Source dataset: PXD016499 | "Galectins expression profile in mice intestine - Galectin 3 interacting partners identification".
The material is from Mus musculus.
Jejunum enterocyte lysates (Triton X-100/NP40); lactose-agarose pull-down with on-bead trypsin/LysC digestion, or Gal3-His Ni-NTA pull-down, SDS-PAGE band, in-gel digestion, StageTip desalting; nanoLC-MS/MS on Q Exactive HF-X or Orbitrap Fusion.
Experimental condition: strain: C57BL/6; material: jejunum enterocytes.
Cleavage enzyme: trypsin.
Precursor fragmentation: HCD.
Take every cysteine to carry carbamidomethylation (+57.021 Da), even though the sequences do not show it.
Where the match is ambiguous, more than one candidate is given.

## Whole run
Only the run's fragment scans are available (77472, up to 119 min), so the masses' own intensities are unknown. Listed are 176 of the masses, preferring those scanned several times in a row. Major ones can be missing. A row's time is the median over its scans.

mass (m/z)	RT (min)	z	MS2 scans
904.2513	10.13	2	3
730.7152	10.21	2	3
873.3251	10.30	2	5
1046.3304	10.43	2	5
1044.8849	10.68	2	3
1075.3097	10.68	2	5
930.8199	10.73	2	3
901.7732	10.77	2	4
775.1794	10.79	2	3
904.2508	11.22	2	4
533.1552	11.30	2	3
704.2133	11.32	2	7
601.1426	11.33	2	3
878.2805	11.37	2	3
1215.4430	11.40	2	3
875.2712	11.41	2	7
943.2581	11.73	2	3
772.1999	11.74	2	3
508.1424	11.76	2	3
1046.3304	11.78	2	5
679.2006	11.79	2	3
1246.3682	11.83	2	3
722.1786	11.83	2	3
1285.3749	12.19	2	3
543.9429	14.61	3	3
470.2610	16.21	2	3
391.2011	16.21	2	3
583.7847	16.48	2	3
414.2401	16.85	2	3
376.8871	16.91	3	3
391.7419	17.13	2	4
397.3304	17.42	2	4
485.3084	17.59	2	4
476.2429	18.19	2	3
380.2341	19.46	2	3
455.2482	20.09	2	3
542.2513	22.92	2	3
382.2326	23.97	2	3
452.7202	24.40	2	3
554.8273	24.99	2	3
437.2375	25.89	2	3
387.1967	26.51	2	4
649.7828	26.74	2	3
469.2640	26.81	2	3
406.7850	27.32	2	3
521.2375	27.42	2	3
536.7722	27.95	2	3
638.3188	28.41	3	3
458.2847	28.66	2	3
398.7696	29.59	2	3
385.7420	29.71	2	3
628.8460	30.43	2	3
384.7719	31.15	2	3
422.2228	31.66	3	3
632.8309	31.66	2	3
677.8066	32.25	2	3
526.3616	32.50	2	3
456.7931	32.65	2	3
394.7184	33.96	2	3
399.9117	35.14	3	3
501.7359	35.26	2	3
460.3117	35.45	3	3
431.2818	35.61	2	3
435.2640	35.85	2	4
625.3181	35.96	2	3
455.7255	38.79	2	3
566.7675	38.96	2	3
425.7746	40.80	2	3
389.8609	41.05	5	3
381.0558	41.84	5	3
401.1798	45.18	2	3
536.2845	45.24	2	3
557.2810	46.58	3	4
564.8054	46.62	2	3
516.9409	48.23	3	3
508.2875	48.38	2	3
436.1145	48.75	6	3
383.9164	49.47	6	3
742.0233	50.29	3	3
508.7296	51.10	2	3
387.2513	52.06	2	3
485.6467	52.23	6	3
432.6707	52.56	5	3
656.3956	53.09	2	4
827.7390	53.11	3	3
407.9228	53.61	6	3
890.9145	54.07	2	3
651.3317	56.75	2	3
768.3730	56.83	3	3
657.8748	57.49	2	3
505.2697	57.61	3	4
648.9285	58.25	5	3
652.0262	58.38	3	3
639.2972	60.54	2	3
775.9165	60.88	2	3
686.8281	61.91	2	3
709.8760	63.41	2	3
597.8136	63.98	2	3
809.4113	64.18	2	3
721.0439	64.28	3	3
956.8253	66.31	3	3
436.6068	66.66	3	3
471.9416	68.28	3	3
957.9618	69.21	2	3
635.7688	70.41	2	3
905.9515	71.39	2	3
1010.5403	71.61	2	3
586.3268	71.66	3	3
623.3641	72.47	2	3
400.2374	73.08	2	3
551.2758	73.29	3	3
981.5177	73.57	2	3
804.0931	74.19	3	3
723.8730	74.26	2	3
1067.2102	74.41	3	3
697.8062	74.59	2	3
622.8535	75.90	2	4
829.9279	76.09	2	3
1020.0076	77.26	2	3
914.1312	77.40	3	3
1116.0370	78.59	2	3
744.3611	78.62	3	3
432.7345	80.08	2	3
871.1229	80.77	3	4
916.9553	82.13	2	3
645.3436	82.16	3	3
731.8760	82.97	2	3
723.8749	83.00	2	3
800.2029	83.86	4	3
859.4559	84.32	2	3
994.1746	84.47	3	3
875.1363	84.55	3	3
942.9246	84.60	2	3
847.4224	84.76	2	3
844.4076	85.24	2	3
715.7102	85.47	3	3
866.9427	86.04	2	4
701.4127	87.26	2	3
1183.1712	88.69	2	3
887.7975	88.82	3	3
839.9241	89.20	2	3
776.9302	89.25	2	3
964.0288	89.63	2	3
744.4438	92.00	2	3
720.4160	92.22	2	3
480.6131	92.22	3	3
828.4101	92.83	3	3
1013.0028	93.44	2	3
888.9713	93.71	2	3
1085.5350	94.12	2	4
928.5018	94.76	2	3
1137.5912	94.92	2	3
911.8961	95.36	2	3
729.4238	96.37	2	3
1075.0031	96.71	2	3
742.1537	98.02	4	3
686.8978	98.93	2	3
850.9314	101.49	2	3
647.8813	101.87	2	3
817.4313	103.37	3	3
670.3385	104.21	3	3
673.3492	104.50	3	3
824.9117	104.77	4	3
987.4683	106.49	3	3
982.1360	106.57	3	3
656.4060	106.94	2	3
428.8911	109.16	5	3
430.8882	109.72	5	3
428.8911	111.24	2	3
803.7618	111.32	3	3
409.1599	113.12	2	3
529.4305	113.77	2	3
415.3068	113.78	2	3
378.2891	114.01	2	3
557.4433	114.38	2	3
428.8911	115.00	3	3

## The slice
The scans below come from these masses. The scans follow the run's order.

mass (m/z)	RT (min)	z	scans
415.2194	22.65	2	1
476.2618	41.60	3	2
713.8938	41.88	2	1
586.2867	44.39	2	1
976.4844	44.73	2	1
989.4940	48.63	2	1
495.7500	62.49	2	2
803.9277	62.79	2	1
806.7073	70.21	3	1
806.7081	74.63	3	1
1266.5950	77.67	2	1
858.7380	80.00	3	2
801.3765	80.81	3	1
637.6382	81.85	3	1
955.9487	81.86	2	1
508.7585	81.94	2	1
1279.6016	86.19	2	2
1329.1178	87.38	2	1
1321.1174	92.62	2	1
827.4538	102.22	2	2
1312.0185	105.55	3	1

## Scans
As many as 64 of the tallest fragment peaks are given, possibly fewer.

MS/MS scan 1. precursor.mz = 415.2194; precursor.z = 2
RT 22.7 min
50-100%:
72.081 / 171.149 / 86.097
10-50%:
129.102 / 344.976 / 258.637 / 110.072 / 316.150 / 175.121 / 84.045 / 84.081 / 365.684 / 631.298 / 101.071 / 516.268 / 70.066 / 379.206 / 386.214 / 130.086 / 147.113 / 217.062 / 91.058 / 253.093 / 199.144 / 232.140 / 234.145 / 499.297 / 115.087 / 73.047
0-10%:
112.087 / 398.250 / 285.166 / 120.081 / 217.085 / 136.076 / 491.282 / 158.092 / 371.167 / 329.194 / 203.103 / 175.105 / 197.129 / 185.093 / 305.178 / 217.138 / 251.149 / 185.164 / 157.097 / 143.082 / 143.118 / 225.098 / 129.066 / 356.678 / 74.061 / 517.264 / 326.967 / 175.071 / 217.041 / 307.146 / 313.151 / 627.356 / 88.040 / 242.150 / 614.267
Leading candidate: VVDHFGR
Match probability: 99%
Marked peaks: 175.121: y1; 232.140: y2; 379.206: y3; 516.268: y4; 258.637: y4^2+; 631.298: y5; 316.150: y5^2+; 365.684: y6^2+; 199.144: b2; 158.092: y1-NH3; 614.267: y5-NH3; 307.146: y5-H2O^2+; 356.678: y6-H2O^2+; 171.149: a2; 225.098: internal DH-CO; 253.093: internal DH; 72.081: imm(V); 88.040: imm(D); 110.072: imm(H); 112.087: imm(R-NH3); 120.081: imm(F)

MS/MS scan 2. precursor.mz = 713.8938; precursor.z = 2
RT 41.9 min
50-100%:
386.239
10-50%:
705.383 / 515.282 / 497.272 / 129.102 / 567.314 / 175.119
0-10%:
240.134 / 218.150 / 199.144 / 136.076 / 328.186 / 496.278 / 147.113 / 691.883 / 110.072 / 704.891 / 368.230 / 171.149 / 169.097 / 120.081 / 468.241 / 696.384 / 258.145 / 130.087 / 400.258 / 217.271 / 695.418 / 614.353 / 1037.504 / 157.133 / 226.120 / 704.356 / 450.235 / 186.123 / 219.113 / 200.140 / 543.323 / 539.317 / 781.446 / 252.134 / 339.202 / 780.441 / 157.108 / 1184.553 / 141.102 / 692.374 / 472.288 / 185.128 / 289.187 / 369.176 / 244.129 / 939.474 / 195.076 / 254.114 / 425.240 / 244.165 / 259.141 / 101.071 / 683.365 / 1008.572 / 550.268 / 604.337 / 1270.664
Leading candidate: RAFIITGQTYTR
Match probability: 90%
Marked peaks: 175.119: y1; 939.474: y8; 1270.664: y11; 157.108: y1-H2O; 259.141: y2-NH3; 567.314: b10-H2O^2+; 704.891: prec-H2O^2+; 705.383: prec-NH3^2+; 101.071: imm(Q); 120.081: imm(F); 136.076: imm(Y)

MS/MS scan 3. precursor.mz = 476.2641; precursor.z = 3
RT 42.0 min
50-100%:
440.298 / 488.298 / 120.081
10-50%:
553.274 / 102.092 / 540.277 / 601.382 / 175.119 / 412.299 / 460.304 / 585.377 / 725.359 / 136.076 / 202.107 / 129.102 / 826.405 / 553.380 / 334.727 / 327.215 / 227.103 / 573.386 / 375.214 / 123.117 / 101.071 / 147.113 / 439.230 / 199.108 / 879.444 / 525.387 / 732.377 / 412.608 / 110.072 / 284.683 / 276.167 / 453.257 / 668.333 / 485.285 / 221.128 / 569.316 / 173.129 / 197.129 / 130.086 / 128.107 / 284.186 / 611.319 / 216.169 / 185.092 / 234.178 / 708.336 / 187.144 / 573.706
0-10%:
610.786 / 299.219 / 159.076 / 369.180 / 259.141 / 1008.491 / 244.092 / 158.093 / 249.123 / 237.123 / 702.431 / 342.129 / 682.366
Leading candidate: RAFIITGQTYTR
Match probability: 99%
Marked peaks: 175.119: y1; 276.167: y2; 439.230: y3; 540.277: y4; 668.333: y5; 725.359: y6; 826.405: y7; 375.214: b3; 488.298: b4; 601.382: b5; 702.431: b6; 158.093: y1-NH3; 259.141: y2-NH3; 708.336: y6-NH3; 460.304: a4; 573.386: a5; 101.071: imm(Q); 120.081: imm(F); 136.076: imm(Y)

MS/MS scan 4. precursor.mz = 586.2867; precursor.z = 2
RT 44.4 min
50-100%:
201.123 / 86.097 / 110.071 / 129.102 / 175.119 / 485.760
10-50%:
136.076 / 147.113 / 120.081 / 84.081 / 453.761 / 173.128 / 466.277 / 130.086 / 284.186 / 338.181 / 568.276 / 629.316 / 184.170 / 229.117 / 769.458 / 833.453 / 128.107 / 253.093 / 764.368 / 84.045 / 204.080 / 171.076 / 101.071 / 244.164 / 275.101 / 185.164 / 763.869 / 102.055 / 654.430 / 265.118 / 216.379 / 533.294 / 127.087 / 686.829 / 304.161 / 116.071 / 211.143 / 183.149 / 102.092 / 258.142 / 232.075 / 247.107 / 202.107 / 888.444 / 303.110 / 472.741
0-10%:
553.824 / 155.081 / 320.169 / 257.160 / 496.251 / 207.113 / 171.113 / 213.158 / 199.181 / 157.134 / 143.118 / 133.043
Leading candidate: CAAM(ox)LIYGTR
Match probability: 45%
Next best: none of these 55%
Marked peaks: 175.119: y1; 496.251: y4; 232.075: b2; 303.110: b3; 133.043: a1; 204.080: a2; 86.097: imm(L/I); 136.076: imm(Y)

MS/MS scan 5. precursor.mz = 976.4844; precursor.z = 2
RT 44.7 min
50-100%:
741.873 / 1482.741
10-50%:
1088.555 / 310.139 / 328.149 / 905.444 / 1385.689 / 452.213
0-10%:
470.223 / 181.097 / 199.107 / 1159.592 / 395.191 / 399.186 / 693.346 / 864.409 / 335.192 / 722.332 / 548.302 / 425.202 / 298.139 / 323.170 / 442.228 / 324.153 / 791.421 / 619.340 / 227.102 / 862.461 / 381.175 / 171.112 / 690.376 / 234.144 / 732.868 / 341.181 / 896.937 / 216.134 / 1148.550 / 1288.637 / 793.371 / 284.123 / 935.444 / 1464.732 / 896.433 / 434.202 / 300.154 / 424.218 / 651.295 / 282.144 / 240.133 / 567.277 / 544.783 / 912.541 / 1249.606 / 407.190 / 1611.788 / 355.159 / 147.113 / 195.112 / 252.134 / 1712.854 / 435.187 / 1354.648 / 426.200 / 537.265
Leading candidate: AAPTEPPEAPEATAAGGVTSK
Match probability: 99%
Marked peaks: 147.113: y1; 234.144: y2; 335.192: y3; 548.302: y6; 619.340: y7; 690.376: y8; 791.421: y9; 862.461: y10; 1088.555: y12; 544.783: y12^2+; 1159.592: y13; 1288.637: y14; 1385.689: y15; 693.346: y15^2+; 1482.741: y16; 741.873: y16^2+; 1611.788: y17; 905.444: y19^2+; 240.133: b3; 341.181: b4; 470.223: b5; 567.277: b6; 793.371: b8; 864.409: b9; 216.134: y2-H2O; 1464.732: y16-H2O; 732.868: y16-H2O^2+; 896.433: y19-H2O^2+; 896.937: y19-NH3^2+; 323.170: b4-H2O; 452.213: b5-H2O; 442.228: a5; 171.112: internal PT-CO; 181.097: internal PT-H2O; 195.112: internal PP; 199.107: internal PT; 227.102: internal EP; 298.139: internal PEA; 310.139: internal PTE-H2O; 324.153: internal EPP; 328.149: internal PTE; 395.191: internal PPEA; 399.186: internal APTE; 425.202: internal PTEP; 651.295: internal PTEPPE

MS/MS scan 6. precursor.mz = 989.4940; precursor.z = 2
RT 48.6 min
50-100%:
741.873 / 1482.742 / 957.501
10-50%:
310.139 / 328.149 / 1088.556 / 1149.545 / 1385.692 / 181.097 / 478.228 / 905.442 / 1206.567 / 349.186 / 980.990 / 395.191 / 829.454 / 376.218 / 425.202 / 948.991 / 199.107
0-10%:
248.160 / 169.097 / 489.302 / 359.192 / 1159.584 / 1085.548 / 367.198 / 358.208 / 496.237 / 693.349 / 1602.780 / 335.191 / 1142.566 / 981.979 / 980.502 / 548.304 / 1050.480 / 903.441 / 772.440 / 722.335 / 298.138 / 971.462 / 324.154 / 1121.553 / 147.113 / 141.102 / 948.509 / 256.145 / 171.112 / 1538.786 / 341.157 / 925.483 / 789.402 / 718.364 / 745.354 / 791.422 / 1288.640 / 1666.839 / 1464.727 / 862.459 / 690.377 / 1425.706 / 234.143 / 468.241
Compared with scan 5, this peptide measures about 26.02 Da heavier. Shared peaks include that scan's y12, y13, y14, y15, y15^2+, y16, y16^2+ and y19^2+. Shifted by that mass: that scan's b4 to 367.198, b5 to 496.237.
Leading candidate: (+26)-AAPTEPPEAPEATAAGGVTSK
Match probability: 85%
Next best: none of these 15%
Marked peaks: 147.113: y1; 234.143: y2; 335.191: y3; 548.304: y6; 690.377: y8; 791.422: y9; 862.459: y10; 1088.556: y12; 1159.584: y13; 1288.640: y14; 1385.692: y15; 693.349: y15^2+; 1482.742: y16; 741.873: y16^2+; 905.442: y19^2+; 169.097: b2; 367.198: b4; 496.237: b5; 1142.566: y13-NH3; 1464.727: y16-H2O; 349.186: b4-H2O; 478.228: b5-H2O; 141.102: a2; 468.241: a5; 980.990: prec-NH3^2+; 171.112: internal PT-CO; 181.097: internal PT-H2O; 199.107: internal PT; 298.138: internal PEA; 310.139: internal PTE-H2O; 324.154: internal EPP; 328.149: internal PTE; 395.191: internal PPEA; 425.202: internal PTEP

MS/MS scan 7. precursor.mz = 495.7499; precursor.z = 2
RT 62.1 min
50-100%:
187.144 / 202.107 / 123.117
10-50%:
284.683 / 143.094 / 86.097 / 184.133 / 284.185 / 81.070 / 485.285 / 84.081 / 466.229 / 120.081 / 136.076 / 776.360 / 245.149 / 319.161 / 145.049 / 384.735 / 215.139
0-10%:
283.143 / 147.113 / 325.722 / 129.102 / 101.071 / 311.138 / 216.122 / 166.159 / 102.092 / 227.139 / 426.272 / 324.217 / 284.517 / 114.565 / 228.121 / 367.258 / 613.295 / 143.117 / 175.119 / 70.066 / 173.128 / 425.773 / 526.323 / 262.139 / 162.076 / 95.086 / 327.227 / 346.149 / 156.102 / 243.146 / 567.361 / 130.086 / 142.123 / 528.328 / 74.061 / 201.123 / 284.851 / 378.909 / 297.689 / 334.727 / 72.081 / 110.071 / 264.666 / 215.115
Leading candidate: TIYFFGDK
Match probability: 99%
Marked peaks: 147.113: y1; 262.139: y2; 319.161: y3; 466.229: y4; 613.295: y5; 776.360: y6; 215.139: b2; 129.102: y1-H2O; 130.086: y1-NH3; 74.061: a1; 187.144: a2; 84.081: imm(K-NH3); 86.097: imm(L/I); 120.081: imm(F); 136.076: imm(Y)

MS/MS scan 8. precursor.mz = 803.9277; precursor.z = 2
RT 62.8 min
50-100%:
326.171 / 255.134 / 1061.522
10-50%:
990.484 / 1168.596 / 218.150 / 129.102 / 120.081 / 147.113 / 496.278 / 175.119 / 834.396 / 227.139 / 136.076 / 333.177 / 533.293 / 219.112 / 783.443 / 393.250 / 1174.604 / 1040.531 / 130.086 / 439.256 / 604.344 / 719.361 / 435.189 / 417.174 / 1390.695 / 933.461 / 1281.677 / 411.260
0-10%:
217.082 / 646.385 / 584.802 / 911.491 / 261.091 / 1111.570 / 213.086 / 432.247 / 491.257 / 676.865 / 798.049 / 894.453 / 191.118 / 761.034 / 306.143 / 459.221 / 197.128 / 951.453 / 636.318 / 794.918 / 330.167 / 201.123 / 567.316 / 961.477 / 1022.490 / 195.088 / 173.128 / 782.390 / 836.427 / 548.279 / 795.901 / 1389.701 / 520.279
Leading candidate: (+26)-LDALGAEQHLTVDAK
Match probability: 90%
Marked peaks: 147.113: y1; 218.150: y2; 333.177: y3; 432.247: y4; 533.293: y5; 646.385: y6; 783.443: y7; 911.491: y8; 1040.531: y9; 1111.570: y10; 1168.596: y11; 584.802: y11^2+; 1281.677: y12; 676.865: y13^2+; 255.134: b2; 326.171: b3; 439.256: b4; 496.278: b5; 567.316: b6; 961.477: b9; 1389.701: b13; 129.102: y1-H2O; 130.086: y1-NH3; 201.123: y2-NH3; 227.139: a2; 411.260: a4; 794.918: prec-H2O^2+

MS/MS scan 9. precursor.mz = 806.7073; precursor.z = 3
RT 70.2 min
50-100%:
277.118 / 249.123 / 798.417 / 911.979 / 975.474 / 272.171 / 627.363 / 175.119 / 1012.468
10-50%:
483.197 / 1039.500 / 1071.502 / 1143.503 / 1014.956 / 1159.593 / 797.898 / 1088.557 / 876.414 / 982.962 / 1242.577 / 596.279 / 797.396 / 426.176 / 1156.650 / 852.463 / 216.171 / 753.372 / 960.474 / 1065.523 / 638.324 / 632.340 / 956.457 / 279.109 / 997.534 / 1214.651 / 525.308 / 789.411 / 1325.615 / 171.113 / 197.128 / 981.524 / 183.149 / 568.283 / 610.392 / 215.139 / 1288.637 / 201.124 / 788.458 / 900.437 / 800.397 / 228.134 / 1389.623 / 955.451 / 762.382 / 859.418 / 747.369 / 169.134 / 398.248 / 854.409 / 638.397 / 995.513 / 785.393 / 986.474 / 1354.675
Leading candidate: FELGSSSIAHM(ox)VMGTTDQFSTR
Match probability: 90%
Marked peaks: 175.119: y1; 638.324: y5; 854.409: y7; 955.451: y8; 1012.468: y9; 1143.503: y10; 1242.577: y11; 1389.623: y12; 1014.956: y19^2+; 1071.502: y20^2+; 277.118: b2; 1325.615: y12-CH4SO; 982.962: y19-CH4SO^2+; 1039.500: y20-CH4SO^2+; 249.123: a2

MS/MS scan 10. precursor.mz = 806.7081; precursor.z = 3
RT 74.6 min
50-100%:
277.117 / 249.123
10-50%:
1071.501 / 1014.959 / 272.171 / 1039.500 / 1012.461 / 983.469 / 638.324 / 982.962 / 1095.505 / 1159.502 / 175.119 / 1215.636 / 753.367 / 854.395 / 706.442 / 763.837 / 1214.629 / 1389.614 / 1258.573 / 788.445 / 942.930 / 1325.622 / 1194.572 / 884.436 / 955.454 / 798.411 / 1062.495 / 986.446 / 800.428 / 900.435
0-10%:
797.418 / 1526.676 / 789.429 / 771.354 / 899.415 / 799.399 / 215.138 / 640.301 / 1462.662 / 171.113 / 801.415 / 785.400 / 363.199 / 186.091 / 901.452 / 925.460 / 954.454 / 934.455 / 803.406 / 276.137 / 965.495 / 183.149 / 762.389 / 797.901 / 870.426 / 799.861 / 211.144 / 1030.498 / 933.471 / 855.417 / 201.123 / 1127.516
The same precursor as scan 9, but 4 min later. A modification may sit on another residue here, which would move the fragments between the two sites. Shared peaks include scan 9's y1, y5, y7, y8, y9, y12, y19^2+ and y20^2+.
Leading candidate: FELGSSSIAHMVM(ox)GTTDQFSTR
Match probability: 99%
Marked peaks: 175.119: y1; 363.199: y3; 638.324: y5; 854.395: y7; 955.454: y8; 1012.461: y9; 1159.502: y10; 1258.573: y11; 1389.614: y12; 1526.676: y13; 763.837: y13^2+; 899.415: y16^2+; 942.930: y17^2+; 986.446: y18^2+; 1014.959: y19^2+; 1071.501: y20^2+; 277.117: b2; 1095.505: y10-CH4SO; 1194.572: y11-CH4SO; 1325.622: y12-CH4SO; 954.454: y18-CH4SO^2+; 982.962: y19-CH4SO^2+; 1039.500: y20-CH4SO^2+; 1062.495: y20-H2O^2+; 1127.516: y21-NH3^2+; 249.123: a2; 171.113: internal LG; 201.123: internal SI; 276.137: internal QF; 983.469: y19-CH4SO^2+ 13C

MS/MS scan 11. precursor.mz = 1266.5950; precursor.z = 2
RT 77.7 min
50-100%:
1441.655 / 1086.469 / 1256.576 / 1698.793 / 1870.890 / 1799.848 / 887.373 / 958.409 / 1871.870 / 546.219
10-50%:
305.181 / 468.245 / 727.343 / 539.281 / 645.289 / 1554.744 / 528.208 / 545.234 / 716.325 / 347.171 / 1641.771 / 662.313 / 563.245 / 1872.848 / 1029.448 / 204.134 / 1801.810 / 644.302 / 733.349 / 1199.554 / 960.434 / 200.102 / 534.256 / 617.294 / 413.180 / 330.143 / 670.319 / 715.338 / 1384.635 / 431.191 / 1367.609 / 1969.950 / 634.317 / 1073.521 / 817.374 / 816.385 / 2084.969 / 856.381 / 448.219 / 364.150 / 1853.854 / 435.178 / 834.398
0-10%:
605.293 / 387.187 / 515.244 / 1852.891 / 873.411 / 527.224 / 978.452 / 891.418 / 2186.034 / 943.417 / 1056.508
Leading candidate: QAFTDVATGSLGQGLGAACGMAYTGK
Match probability: 99%
Marked peaks: 204.134: y2; 305.181: y3; 468.245: y4; 539.281: y5; 670.319: y6; 727.343: y7; 887.373: y8; 958.409: y9; 1029.448: y10; 1086.469: y11; 1199.554: y12; 1256.576: y13; 1384.635: y14; 1441.655: y15; 1554.744: y16; 1641.771: y17; 1698.793: y18; 1799.848: y19; 1870.890: y20; 1969.950: y21; 2084.969: y22; 2186.034: y23; 200.102: b2; 347.171: b3; 448.219: b4; 563.245: b5; 662.313: b6; 733.349: b7; 834.398: b8; 891.418: b9; 978.452: b10; 1367.609: y14-NH3; 1853.854: y20-NH3; 330.143: b3-NH3; 431.191: b4-NH3; 545.234: b5-H2O; 546.219: b5-NH3; 644.302: b6-H2O; 645.289: b6-NH3; 715.338: b7-H2O; 716.325: b7-NH3; 816.385: b8-H2O; 817.374: b8-NH3; 873.411: b9-H2O; 960.434: b10-H2O; 1073.521: b11-H2O; 634.317: a6; 364.150: internal FTD; 387.187: internal TDVA

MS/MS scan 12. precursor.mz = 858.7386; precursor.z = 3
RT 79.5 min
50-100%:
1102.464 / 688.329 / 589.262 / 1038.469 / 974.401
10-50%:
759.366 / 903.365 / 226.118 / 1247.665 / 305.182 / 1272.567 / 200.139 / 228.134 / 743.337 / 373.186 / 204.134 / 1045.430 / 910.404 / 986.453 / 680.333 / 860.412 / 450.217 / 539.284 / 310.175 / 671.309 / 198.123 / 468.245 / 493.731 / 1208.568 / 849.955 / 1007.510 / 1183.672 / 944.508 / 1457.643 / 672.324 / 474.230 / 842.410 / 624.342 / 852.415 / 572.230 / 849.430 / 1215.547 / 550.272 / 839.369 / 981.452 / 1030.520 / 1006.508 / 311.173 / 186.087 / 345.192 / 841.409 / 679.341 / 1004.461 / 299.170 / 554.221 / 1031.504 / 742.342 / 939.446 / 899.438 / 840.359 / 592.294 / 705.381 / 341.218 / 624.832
Against scan 11, this peptide measures about 42.02 Da heavier. The peaks in common include that scan's y2, y3, y4 and y5.
Leading candidate: (+26)-QAFTDVATGSLGQGLGAACGM(ox)AYTGK
Match probability: 90%
Marked peaks: 204.134: y2; 305.182: y3; 468.245: y4; 539.284: y5; 743.337: y7; 903.365: y8; 974.401: y9; 1045.430: y10; 1102.464: y11; 1215.547: y12; 1272.567: y13; 1457.643: y15; 226.118: b2; 373.186: b3; 474.230: b4; 589.262: b5; 688.329: b6; 759.366: b7; 860.412: b8; 1004.461: b10; 679.341: y7-CH4SO; 839.369: y8-CH4SO; 910.404: y9-CH4SO; 1038.469: y11-CH4SO; 1208.568: y13-CH4SO; 572.230: b5-NH3; 671.309: b6-NH3; 742.342: b7-NH3; 842.410: b8-H2O; 986.453: b10-H2O; 198.123: a2; 345.192: a3; 186.087: internal GQ; 228.134: internal GLG; 299.170: internal LGQ

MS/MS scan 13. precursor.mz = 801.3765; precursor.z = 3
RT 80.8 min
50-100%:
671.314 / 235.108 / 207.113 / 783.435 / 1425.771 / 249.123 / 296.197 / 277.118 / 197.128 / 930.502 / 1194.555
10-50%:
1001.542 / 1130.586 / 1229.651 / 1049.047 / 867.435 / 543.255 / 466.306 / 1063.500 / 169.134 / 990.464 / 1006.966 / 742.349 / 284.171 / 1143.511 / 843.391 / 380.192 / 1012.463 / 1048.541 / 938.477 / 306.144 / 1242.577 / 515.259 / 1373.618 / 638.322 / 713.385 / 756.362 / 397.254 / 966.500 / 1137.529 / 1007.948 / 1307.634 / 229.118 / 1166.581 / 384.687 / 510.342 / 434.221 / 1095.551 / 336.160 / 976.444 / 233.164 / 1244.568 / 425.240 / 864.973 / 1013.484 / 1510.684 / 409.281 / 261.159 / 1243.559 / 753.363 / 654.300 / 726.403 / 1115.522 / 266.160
Against scan 9, this peptide measures about 15.99 Da lighter. Recurring here: that scan's b2, y5, y9, y10 and y11. Moved by the same mass, divided by the ion's charge: scan 9's y12 to 1373.618, y19^2+ to 1006.966, y20^2+ to 1063.500.
Leading candidate: FELGSSSIAHMVMGTTDQFSTR
Match probability: 90%
Marked peaks: 638.322: y5; 753.363: y6; 1012.463: y9; 1143.511: y10; 1242.577: y11; 1373.618: y12; 1510.684: y13; 1006.966: y19^2+; 1063.500: y20^2+; 277.118: b2; 515.259: b10^2+; 249.123: a2
Probable co-eluting peptide: AYAPGGPAYQPVVEAFGTDILHK [z=3] - 235.108: b2; 284.171: y2; 306.144: b3; 397.254: y3; 510.342: y4; 783.435: y7; 930.502: y8; 1001.542: y9; 1130.586: y10; 1229.651: y11; 1425.771: y13

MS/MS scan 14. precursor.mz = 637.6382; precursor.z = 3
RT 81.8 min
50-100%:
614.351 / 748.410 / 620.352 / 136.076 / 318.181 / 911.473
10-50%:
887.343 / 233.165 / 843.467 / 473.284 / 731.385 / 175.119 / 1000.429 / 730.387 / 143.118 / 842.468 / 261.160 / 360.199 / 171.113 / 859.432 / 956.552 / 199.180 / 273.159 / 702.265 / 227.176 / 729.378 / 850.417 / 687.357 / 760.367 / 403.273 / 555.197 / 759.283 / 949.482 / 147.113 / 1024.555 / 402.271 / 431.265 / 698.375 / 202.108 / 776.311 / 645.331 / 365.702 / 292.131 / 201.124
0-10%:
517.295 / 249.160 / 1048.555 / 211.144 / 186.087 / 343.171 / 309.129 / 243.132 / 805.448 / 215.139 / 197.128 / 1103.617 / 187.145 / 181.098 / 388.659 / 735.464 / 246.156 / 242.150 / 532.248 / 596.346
Leading candidate: GNHMDFGQLYQFLNAR
Match probability: 99%
Marked peaks: 175.119: y1; 246.156: y2; 360.199: y3; 473.284: y4; 620.352: y5; 748.410: y6; 911.473: y7; 1024.555: y8; 309.129: b3; 555.197: b5; 702.265: b6; 759.283: b7; 887.343: b8; 1000.429: b9; 343.171: y3-NH3; 731.385: y6-NH3; 186.087: internal GQ; 233.165: internal FL-CO; 242.150: internal QL; 261.160: internal FL; 292.131: internal YQ; 136.076: imm(Y)

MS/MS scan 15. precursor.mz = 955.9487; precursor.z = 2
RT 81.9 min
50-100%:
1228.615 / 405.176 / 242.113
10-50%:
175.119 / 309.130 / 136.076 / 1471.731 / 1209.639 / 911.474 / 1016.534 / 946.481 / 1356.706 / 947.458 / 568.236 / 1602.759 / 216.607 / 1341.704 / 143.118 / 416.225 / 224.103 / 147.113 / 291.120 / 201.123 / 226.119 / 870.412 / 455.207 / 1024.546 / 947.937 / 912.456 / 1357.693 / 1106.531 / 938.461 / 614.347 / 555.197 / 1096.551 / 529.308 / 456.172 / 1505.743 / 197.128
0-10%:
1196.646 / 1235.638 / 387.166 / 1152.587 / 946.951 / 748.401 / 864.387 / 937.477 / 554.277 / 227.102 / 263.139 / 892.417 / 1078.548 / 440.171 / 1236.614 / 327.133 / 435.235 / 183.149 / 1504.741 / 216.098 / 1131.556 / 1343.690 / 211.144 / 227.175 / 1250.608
Same neutral mass as scan 14, in a different charge state and at about the same time. Recurring here: scan 14's b3, b5, y1, y6, y7 and y8.
Leading candidate: GNHMDFGQLYQFLNAR
Match probability: 99%
Marked peaks: 175.119: y1; 748.401: y6; 911.474: y7; 1024.546: y8; 1209.639: y10; 1356.706: y11; 1471.731: y12; 1602.759: y13; 870.412: y14^2+; 309.130: b3; 440.171: b4; 555.197: b5; 291.120: b3-H2O; 946.951: prec-H2O^2+; 136.076: imm(Y); 947.458: prec-H2O^2+ 13C

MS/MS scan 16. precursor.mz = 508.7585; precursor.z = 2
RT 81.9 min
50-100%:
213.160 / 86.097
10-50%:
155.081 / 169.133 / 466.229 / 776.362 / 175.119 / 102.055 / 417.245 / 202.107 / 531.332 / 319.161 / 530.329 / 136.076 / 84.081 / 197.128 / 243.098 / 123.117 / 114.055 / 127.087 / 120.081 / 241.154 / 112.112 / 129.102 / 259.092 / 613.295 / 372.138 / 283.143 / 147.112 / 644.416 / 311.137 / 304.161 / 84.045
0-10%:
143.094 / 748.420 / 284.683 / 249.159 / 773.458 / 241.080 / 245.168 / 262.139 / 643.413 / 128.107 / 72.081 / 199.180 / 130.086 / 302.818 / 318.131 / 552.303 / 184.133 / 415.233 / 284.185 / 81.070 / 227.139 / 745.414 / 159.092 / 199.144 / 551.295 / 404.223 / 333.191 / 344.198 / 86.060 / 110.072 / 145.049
Relative to scan 7, this peptide measures about 26.02 Da heavier. Recurring here: scan 7's y1, y2, y3, y4, y5 and y6. Moved by the same mass: scan 7's b2 to 241.154.
Leading candidate: (+26)-TIYFFGDK
Match probability: 80%
Next best: none of these 20%
Marked peaks: 147.112: y1; 262.139: y2; 319.161: y3; 466.229: y4; 613.295: y5; 776.362: y6; 241.154: b2; 129.102: y1-H2O; 130.086: y1-NH3; 213.160: a2; 84.081: imm(K-NH3); 86.097: imm(L/I); 120.081: imm(F); 136.076: imm(Y)

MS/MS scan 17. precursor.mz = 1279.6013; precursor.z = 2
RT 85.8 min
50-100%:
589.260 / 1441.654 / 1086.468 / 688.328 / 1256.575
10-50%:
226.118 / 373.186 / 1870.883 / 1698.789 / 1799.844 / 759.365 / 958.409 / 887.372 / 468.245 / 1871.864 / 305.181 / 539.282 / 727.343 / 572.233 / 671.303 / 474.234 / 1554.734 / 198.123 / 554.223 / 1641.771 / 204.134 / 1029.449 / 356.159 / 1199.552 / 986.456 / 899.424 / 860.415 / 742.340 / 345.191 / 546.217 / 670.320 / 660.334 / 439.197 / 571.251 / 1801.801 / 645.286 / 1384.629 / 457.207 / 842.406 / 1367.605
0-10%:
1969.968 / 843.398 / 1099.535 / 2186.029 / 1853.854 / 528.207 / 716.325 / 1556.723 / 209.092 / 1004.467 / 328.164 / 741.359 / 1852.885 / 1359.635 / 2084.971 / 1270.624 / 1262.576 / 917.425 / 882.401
Relative to scan 12, this peptide measures about 16.01 Da lighter. The peaks in common include that scan's b6, b7, b8, b10, y2, y3, y4 and y5. Moved by the same mass: that scan's y7 to 727.343, y8 to 887.372, y9 to 958.409, y11 to 1086.468, y12 to 1199.552.
Leading candidate: (+26)-QAFTDVATGSLGQGLGAACGMAYTGK
Match probability: 90%
Marked peaks: 204.134: y2; 305.181: y3; 468.245: y4; 539.282: y5; 670.320: y6; 727.343: y7; 887.372: y8; 958.409: y9; 1029.449: y10; 1086.468: y11; 1199.552: y12; 1256.575: y13; 1384.629: y14; 1441.654: y15; 1554.734: y16; 1641.771: y17; 1698.789: y18; 1799.844: y19; 1870.883: y20; 2084.971: y22; 2186.029: y23; 226.118: b2; 373.186: b3; 474.234: b4; 589.260: b5; 688.328: b6; 759.365: b7; 860.415: b8; 1004.467: b10; 1367.605: y14-NH3; 1853.854: y20-NH3; 209.092: b2-NH3; 356.159: b3-NH3; 457.207: b4-NH3; 571.251: b5-H2O; 572.233: b5-NH3; 671.303: b6-NH3; 741.359: b7-H2O; 742.340: b7-NH3; 842.406: b8-H2O; 899.424: b9-H2O; 986.456: b10-H2O; 1099.535: b11-H2O; 1871.864: b20-NH3; 198.123: a2; 345.191: a3; 660.334: a6

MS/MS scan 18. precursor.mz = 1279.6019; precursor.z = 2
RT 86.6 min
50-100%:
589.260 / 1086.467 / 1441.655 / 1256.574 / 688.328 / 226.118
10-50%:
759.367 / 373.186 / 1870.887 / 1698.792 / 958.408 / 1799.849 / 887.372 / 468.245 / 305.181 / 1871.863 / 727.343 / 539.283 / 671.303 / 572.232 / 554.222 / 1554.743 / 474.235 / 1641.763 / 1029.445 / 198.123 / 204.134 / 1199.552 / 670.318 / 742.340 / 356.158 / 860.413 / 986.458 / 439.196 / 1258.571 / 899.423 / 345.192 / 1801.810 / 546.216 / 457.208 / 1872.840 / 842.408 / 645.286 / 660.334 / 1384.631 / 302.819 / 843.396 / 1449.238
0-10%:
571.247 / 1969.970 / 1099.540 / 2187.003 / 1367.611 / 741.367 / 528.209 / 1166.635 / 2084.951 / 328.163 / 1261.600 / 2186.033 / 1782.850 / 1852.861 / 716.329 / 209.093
The same precursor as scan 17. Shared peaks include scan 17's y14, y15, y16, y17, y18, y19, y20 and y23.
Leading candidate: (+26)-QAFTDVATGSLGQGLGAACGMAYTGK
Match probability: 85%
Next best: none of these 15%
Marked peaks: 204.134: y2; 305.181: y3; 468.245: y4; 539.283: y5; 670.318: y6; 727.343: y7; 887.372: y8; 958.408: y9; 1029.445: y10; 1086.467: y11; 1199.552: y12; 1256.574: y13; 1384.631: y14; 1441.655: y15; 1554.743: y16; 1641.763: y17; 1698.792: y18; 1799.849: y19; 1870.887: y20; 2186.033: y23; 226.118: b2; 373.186: b3; 474.235: b4; 589.260: b5; 688.328: b6; 759.367: b7; 860.413: b8; 1367.611: y14-NH3; 1852.861: y20-H2O; 209.093: b2-NH3; 356.158: b3-NH3; 457.208: b4-NH3; 571.247: b5-H2O; 572.232: b5-NH3; 671.303: b6-NH3; 742.340: b7-NH3; 842.408: b8-H2O; 899.423: b9-H2O; 986.458: b10-H2O; 1099.540: b11-H2O; 1871.863: b20-NH3; 198.123: a2; 345.192: a3; 660.334: a6

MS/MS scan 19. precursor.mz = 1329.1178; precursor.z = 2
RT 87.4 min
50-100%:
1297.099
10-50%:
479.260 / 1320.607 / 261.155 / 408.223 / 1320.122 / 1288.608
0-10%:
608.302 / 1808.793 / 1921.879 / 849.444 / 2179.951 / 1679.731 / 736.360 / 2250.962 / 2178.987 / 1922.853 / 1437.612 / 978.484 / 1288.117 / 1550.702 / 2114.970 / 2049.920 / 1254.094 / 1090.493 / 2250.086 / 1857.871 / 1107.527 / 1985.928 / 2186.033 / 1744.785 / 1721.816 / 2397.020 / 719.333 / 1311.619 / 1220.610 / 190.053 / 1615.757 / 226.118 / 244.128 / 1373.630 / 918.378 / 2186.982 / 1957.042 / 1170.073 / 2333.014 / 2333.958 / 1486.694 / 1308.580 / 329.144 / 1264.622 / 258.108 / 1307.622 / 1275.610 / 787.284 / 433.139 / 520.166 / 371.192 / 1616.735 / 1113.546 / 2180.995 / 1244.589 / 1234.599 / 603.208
Leading candidate: (ac)-M(ox)ENSTTTISREELEELQEAFNK
Match probability: 99%
Marked peaks: 261.155: y2; 408.223: y3; 479.260: y4; 608.302: y5; 736.360: y6; 849.444: y7; 978.484: y8; 1107.527: y9; 1220.610: y10; 1721.816: y14; 1170.073: y20^2+; 1234.599: y21^2+; 190.053: b1; 433.139: b3; 520.166: b4; 1308.580: b11; 1437.612: b12; 1550.702: b13; 1679.731: b14; 1808.793: b15; 1921.879: b16; 2049.920: b17; 2178.987: b18; 244.128: y2-NH3; 719.333: y6-NH3; 1090.493: y9-NH3; 603.208: b5-H2O; 918.378: b8-H2O; 1486.694: b13-CH4SO; 1744.785: b15-CH4SO; 1857.871: b16-CH4SO; 1985.928: b17-CH4SO; 2114.970: b18-CH4SO; 1320.122: prec-H2O^2+; 1320.607: prec-NH3^2+; 258.108: internal QE; 329.144: internal QEA; 371.192: internal ELQ

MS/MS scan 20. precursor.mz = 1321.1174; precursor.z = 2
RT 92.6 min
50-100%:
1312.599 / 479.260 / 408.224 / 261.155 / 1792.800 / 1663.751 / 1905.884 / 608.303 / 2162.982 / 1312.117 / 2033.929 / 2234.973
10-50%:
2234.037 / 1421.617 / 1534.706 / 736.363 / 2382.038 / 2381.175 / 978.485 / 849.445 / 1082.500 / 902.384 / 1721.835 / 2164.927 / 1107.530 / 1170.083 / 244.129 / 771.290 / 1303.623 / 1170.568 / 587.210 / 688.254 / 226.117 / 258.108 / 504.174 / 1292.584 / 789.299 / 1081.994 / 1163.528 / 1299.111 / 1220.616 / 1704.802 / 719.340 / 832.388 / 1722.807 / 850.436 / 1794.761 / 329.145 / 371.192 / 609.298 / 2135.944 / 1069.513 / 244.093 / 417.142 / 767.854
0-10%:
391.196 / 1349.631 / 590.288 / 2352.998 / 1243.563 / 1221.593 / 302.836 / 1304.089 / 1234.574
Relative to scan 19, this peptide measures about 16.00 Da lighter. Shared peaks include scan 19's y6, y7, y8, y9, y10, y14, y20^2+ and y21^2+. Shifted by that mass: that scan's b3 to 417.142, b4 to 504.174, b11 to 1292.584, b12 to 1421.617, b13 to 1534.706.
Leading candidate: (ac)-MENSTTTISREELEELQEAFNK
Match probability: 99%
Marked peaks: 261.155: y2; 408.224: y3; 479.260: y4; 608.303: y5; 736.363: y6; 849.445: y7; 978.485: y8; 1107.530: y9; 1220.616: y10; 1721.835: y14; 1170.083: y20^2+; 1234.574: y21^2+; 417.142: b3; 504.174: b4; 1163.528: b10; 1292.584: b11; 1421.617: b12; 1534.706: b13; 767.854: b13^2+; 1663.751: b14; 832.388: b14^2+; 1792.800: b15; 1905.884: b16; 2033.929: b17; 2162.982: b18; 1081.994: b18^2+; 2234.037: b19; 244.129: y2-NH3; 391.196: y3-NH3; 590.288: y5-H2O; 719.340: y6-NH3; 1704.802: y14-NH3; 587.210: b5-H2O; 688.254: b6-H2O; 789.299: b7-H2O; 902.384: b8-H2O; 1312.117: prec-H2O^2+; 1312.599: prec-NH3^2+; 244.093: internal EN; 258.108: internal QE; 329.145: internal QEA; 371.192: internal ELQ; 1082.500: b18^2+ 13C

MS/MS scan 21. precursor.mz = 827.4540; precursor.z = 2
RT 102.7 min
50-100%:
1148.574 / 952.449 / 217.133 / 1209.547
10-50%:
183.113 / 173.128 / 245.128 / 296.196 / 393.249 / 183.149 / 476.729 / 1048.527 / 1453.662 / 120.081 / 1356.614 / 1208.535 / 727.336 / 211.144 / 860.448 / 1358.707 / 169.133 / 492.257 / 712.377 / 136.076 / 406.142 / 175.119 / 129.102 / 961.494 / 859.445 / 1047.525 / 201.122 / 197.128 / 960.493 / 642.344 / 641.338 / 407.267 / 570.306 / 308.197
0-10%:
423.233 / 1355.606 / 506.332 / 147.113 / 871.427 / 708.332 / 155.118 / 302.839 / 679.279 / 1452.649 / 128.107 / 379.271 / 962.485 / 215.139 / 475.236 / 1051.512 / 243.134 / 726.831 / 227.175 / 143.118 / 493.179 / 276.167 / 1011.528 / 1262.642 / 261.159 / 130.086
Leading candidate: (+26)-VGLPLPVPFSEPGYR
Match probability: 90%
Marked peaks: 175.119: y1; 492.257: y4; 708.332: y6; 952.449: y8; 476.729: y8^2+; 1051.512: y9; 1148.574: y10; 1358.707: y12; 183.113: b2; 296.196: b3; 393.249: b4; 506.332: b5; 155.118: a2; 308.197: internal PLP; 407.267: internal PLPV; 120.081: imm(F); 136.076: imm(Y)

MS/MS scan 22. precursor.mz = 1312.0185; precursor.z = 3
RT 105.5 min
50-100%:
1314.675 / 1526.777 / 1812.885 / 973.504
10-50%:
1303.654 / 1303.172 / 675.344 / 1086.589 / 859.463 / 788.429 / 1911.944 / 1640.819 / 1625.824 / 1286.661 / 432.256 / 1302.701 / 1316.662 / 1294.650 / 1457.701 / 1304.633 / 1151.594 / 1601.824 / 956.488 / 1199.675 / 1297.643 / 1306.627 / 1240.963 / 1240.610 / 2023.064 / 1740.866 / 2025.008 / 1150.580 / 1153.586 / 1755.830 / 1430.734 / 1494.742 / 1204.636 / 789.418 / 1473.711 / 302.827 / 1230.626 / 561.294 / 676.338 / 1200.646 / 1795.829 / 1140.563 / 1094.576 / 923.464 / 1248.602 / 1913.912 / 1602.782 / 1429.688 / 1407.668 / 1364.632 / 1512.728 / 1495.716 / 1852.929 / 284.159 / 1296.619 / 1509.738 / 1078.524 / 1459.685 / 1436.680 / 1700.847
Leading candidate: STLLATIQEHGYPTINLGIVGDNPDDLLNALNEGISR
Match probability: 90%
Marked peaks: 432.256: y4; 561.294: y5; 675.344: y6; 788.429: y7; 859.463: y8; 973.504: y9; 1086.589: y10; 1199.675: y11; 1526.777: y14; 1640.819: y15; 1755.830: y16; 1812.885: y17; 1911.944: y18; 956.488: y18^2+; 2025.008: y19; 1094.576: b10; 1151.594: b11; 1314.675: b12; 1625.824: b15; 2023.064: b19; 1204.636: b23^2+; 1509.738: y14-NH3; 1795.829: y17-NH3; 284.159: b3-H2O; 1297.643: b12-NH3; 1494.742: b14-H2O; 1495.716: b14-NH3

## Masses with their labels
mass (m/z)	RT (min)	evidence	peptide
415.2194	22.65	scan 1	VVDHFGR
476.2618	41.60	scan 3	RAFIITGQTYTR
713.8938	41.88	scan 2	RAFIITGQTYTR
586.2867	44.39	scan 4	CAAM(ox)LIYGTR (only a guess)
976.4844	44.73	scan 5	AAPTEPPEAPEATAAGGVTSK
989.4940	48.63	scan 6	(+26)-AAPTEPPEAPEATAAGGVTSK
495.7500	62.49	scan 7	TIYFFGDK
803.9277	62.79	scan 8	(+26)-LDALGAEQHLTVDAK
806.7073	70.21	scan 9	FELGSSSIAHM(ox)VMGTTDQFSTR
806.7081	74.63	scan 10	FELGSSSIAHMVM(ox)GTTDQFSTR
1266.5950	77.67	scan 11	QAFTDVATGSLGQGLGAACGMAYTGK
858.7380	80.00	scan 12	(+26)-QAFTDVATGSLGQGLGAACGM(ox)AYTGK
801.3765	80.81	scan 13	FELGSSSIAHMVMGTTDQFSTR
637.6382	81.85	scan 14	GNHMDFGQLYQFLNAR
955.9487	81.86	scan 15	GNHMDFGQLYQFLNAR
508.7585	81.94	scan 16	(+26)-TIYFFGDK (uncertain)
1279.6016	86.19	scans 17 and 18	(+26)-QAFTDVATGSLGQGLGAACGMAYTGK
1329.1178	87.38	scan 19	(ac)-M(ox)ENSTTTISREELEELQEAFNK
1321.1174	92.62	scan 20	(ac)-MENSTTTISREELEELQEAFNK
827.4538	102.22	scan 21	(+26)-VGLPLPVPFSEPGYR
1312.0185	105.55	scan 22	STLLATIQEHGYPTINLGIVGDNPDDLLNALNEGISR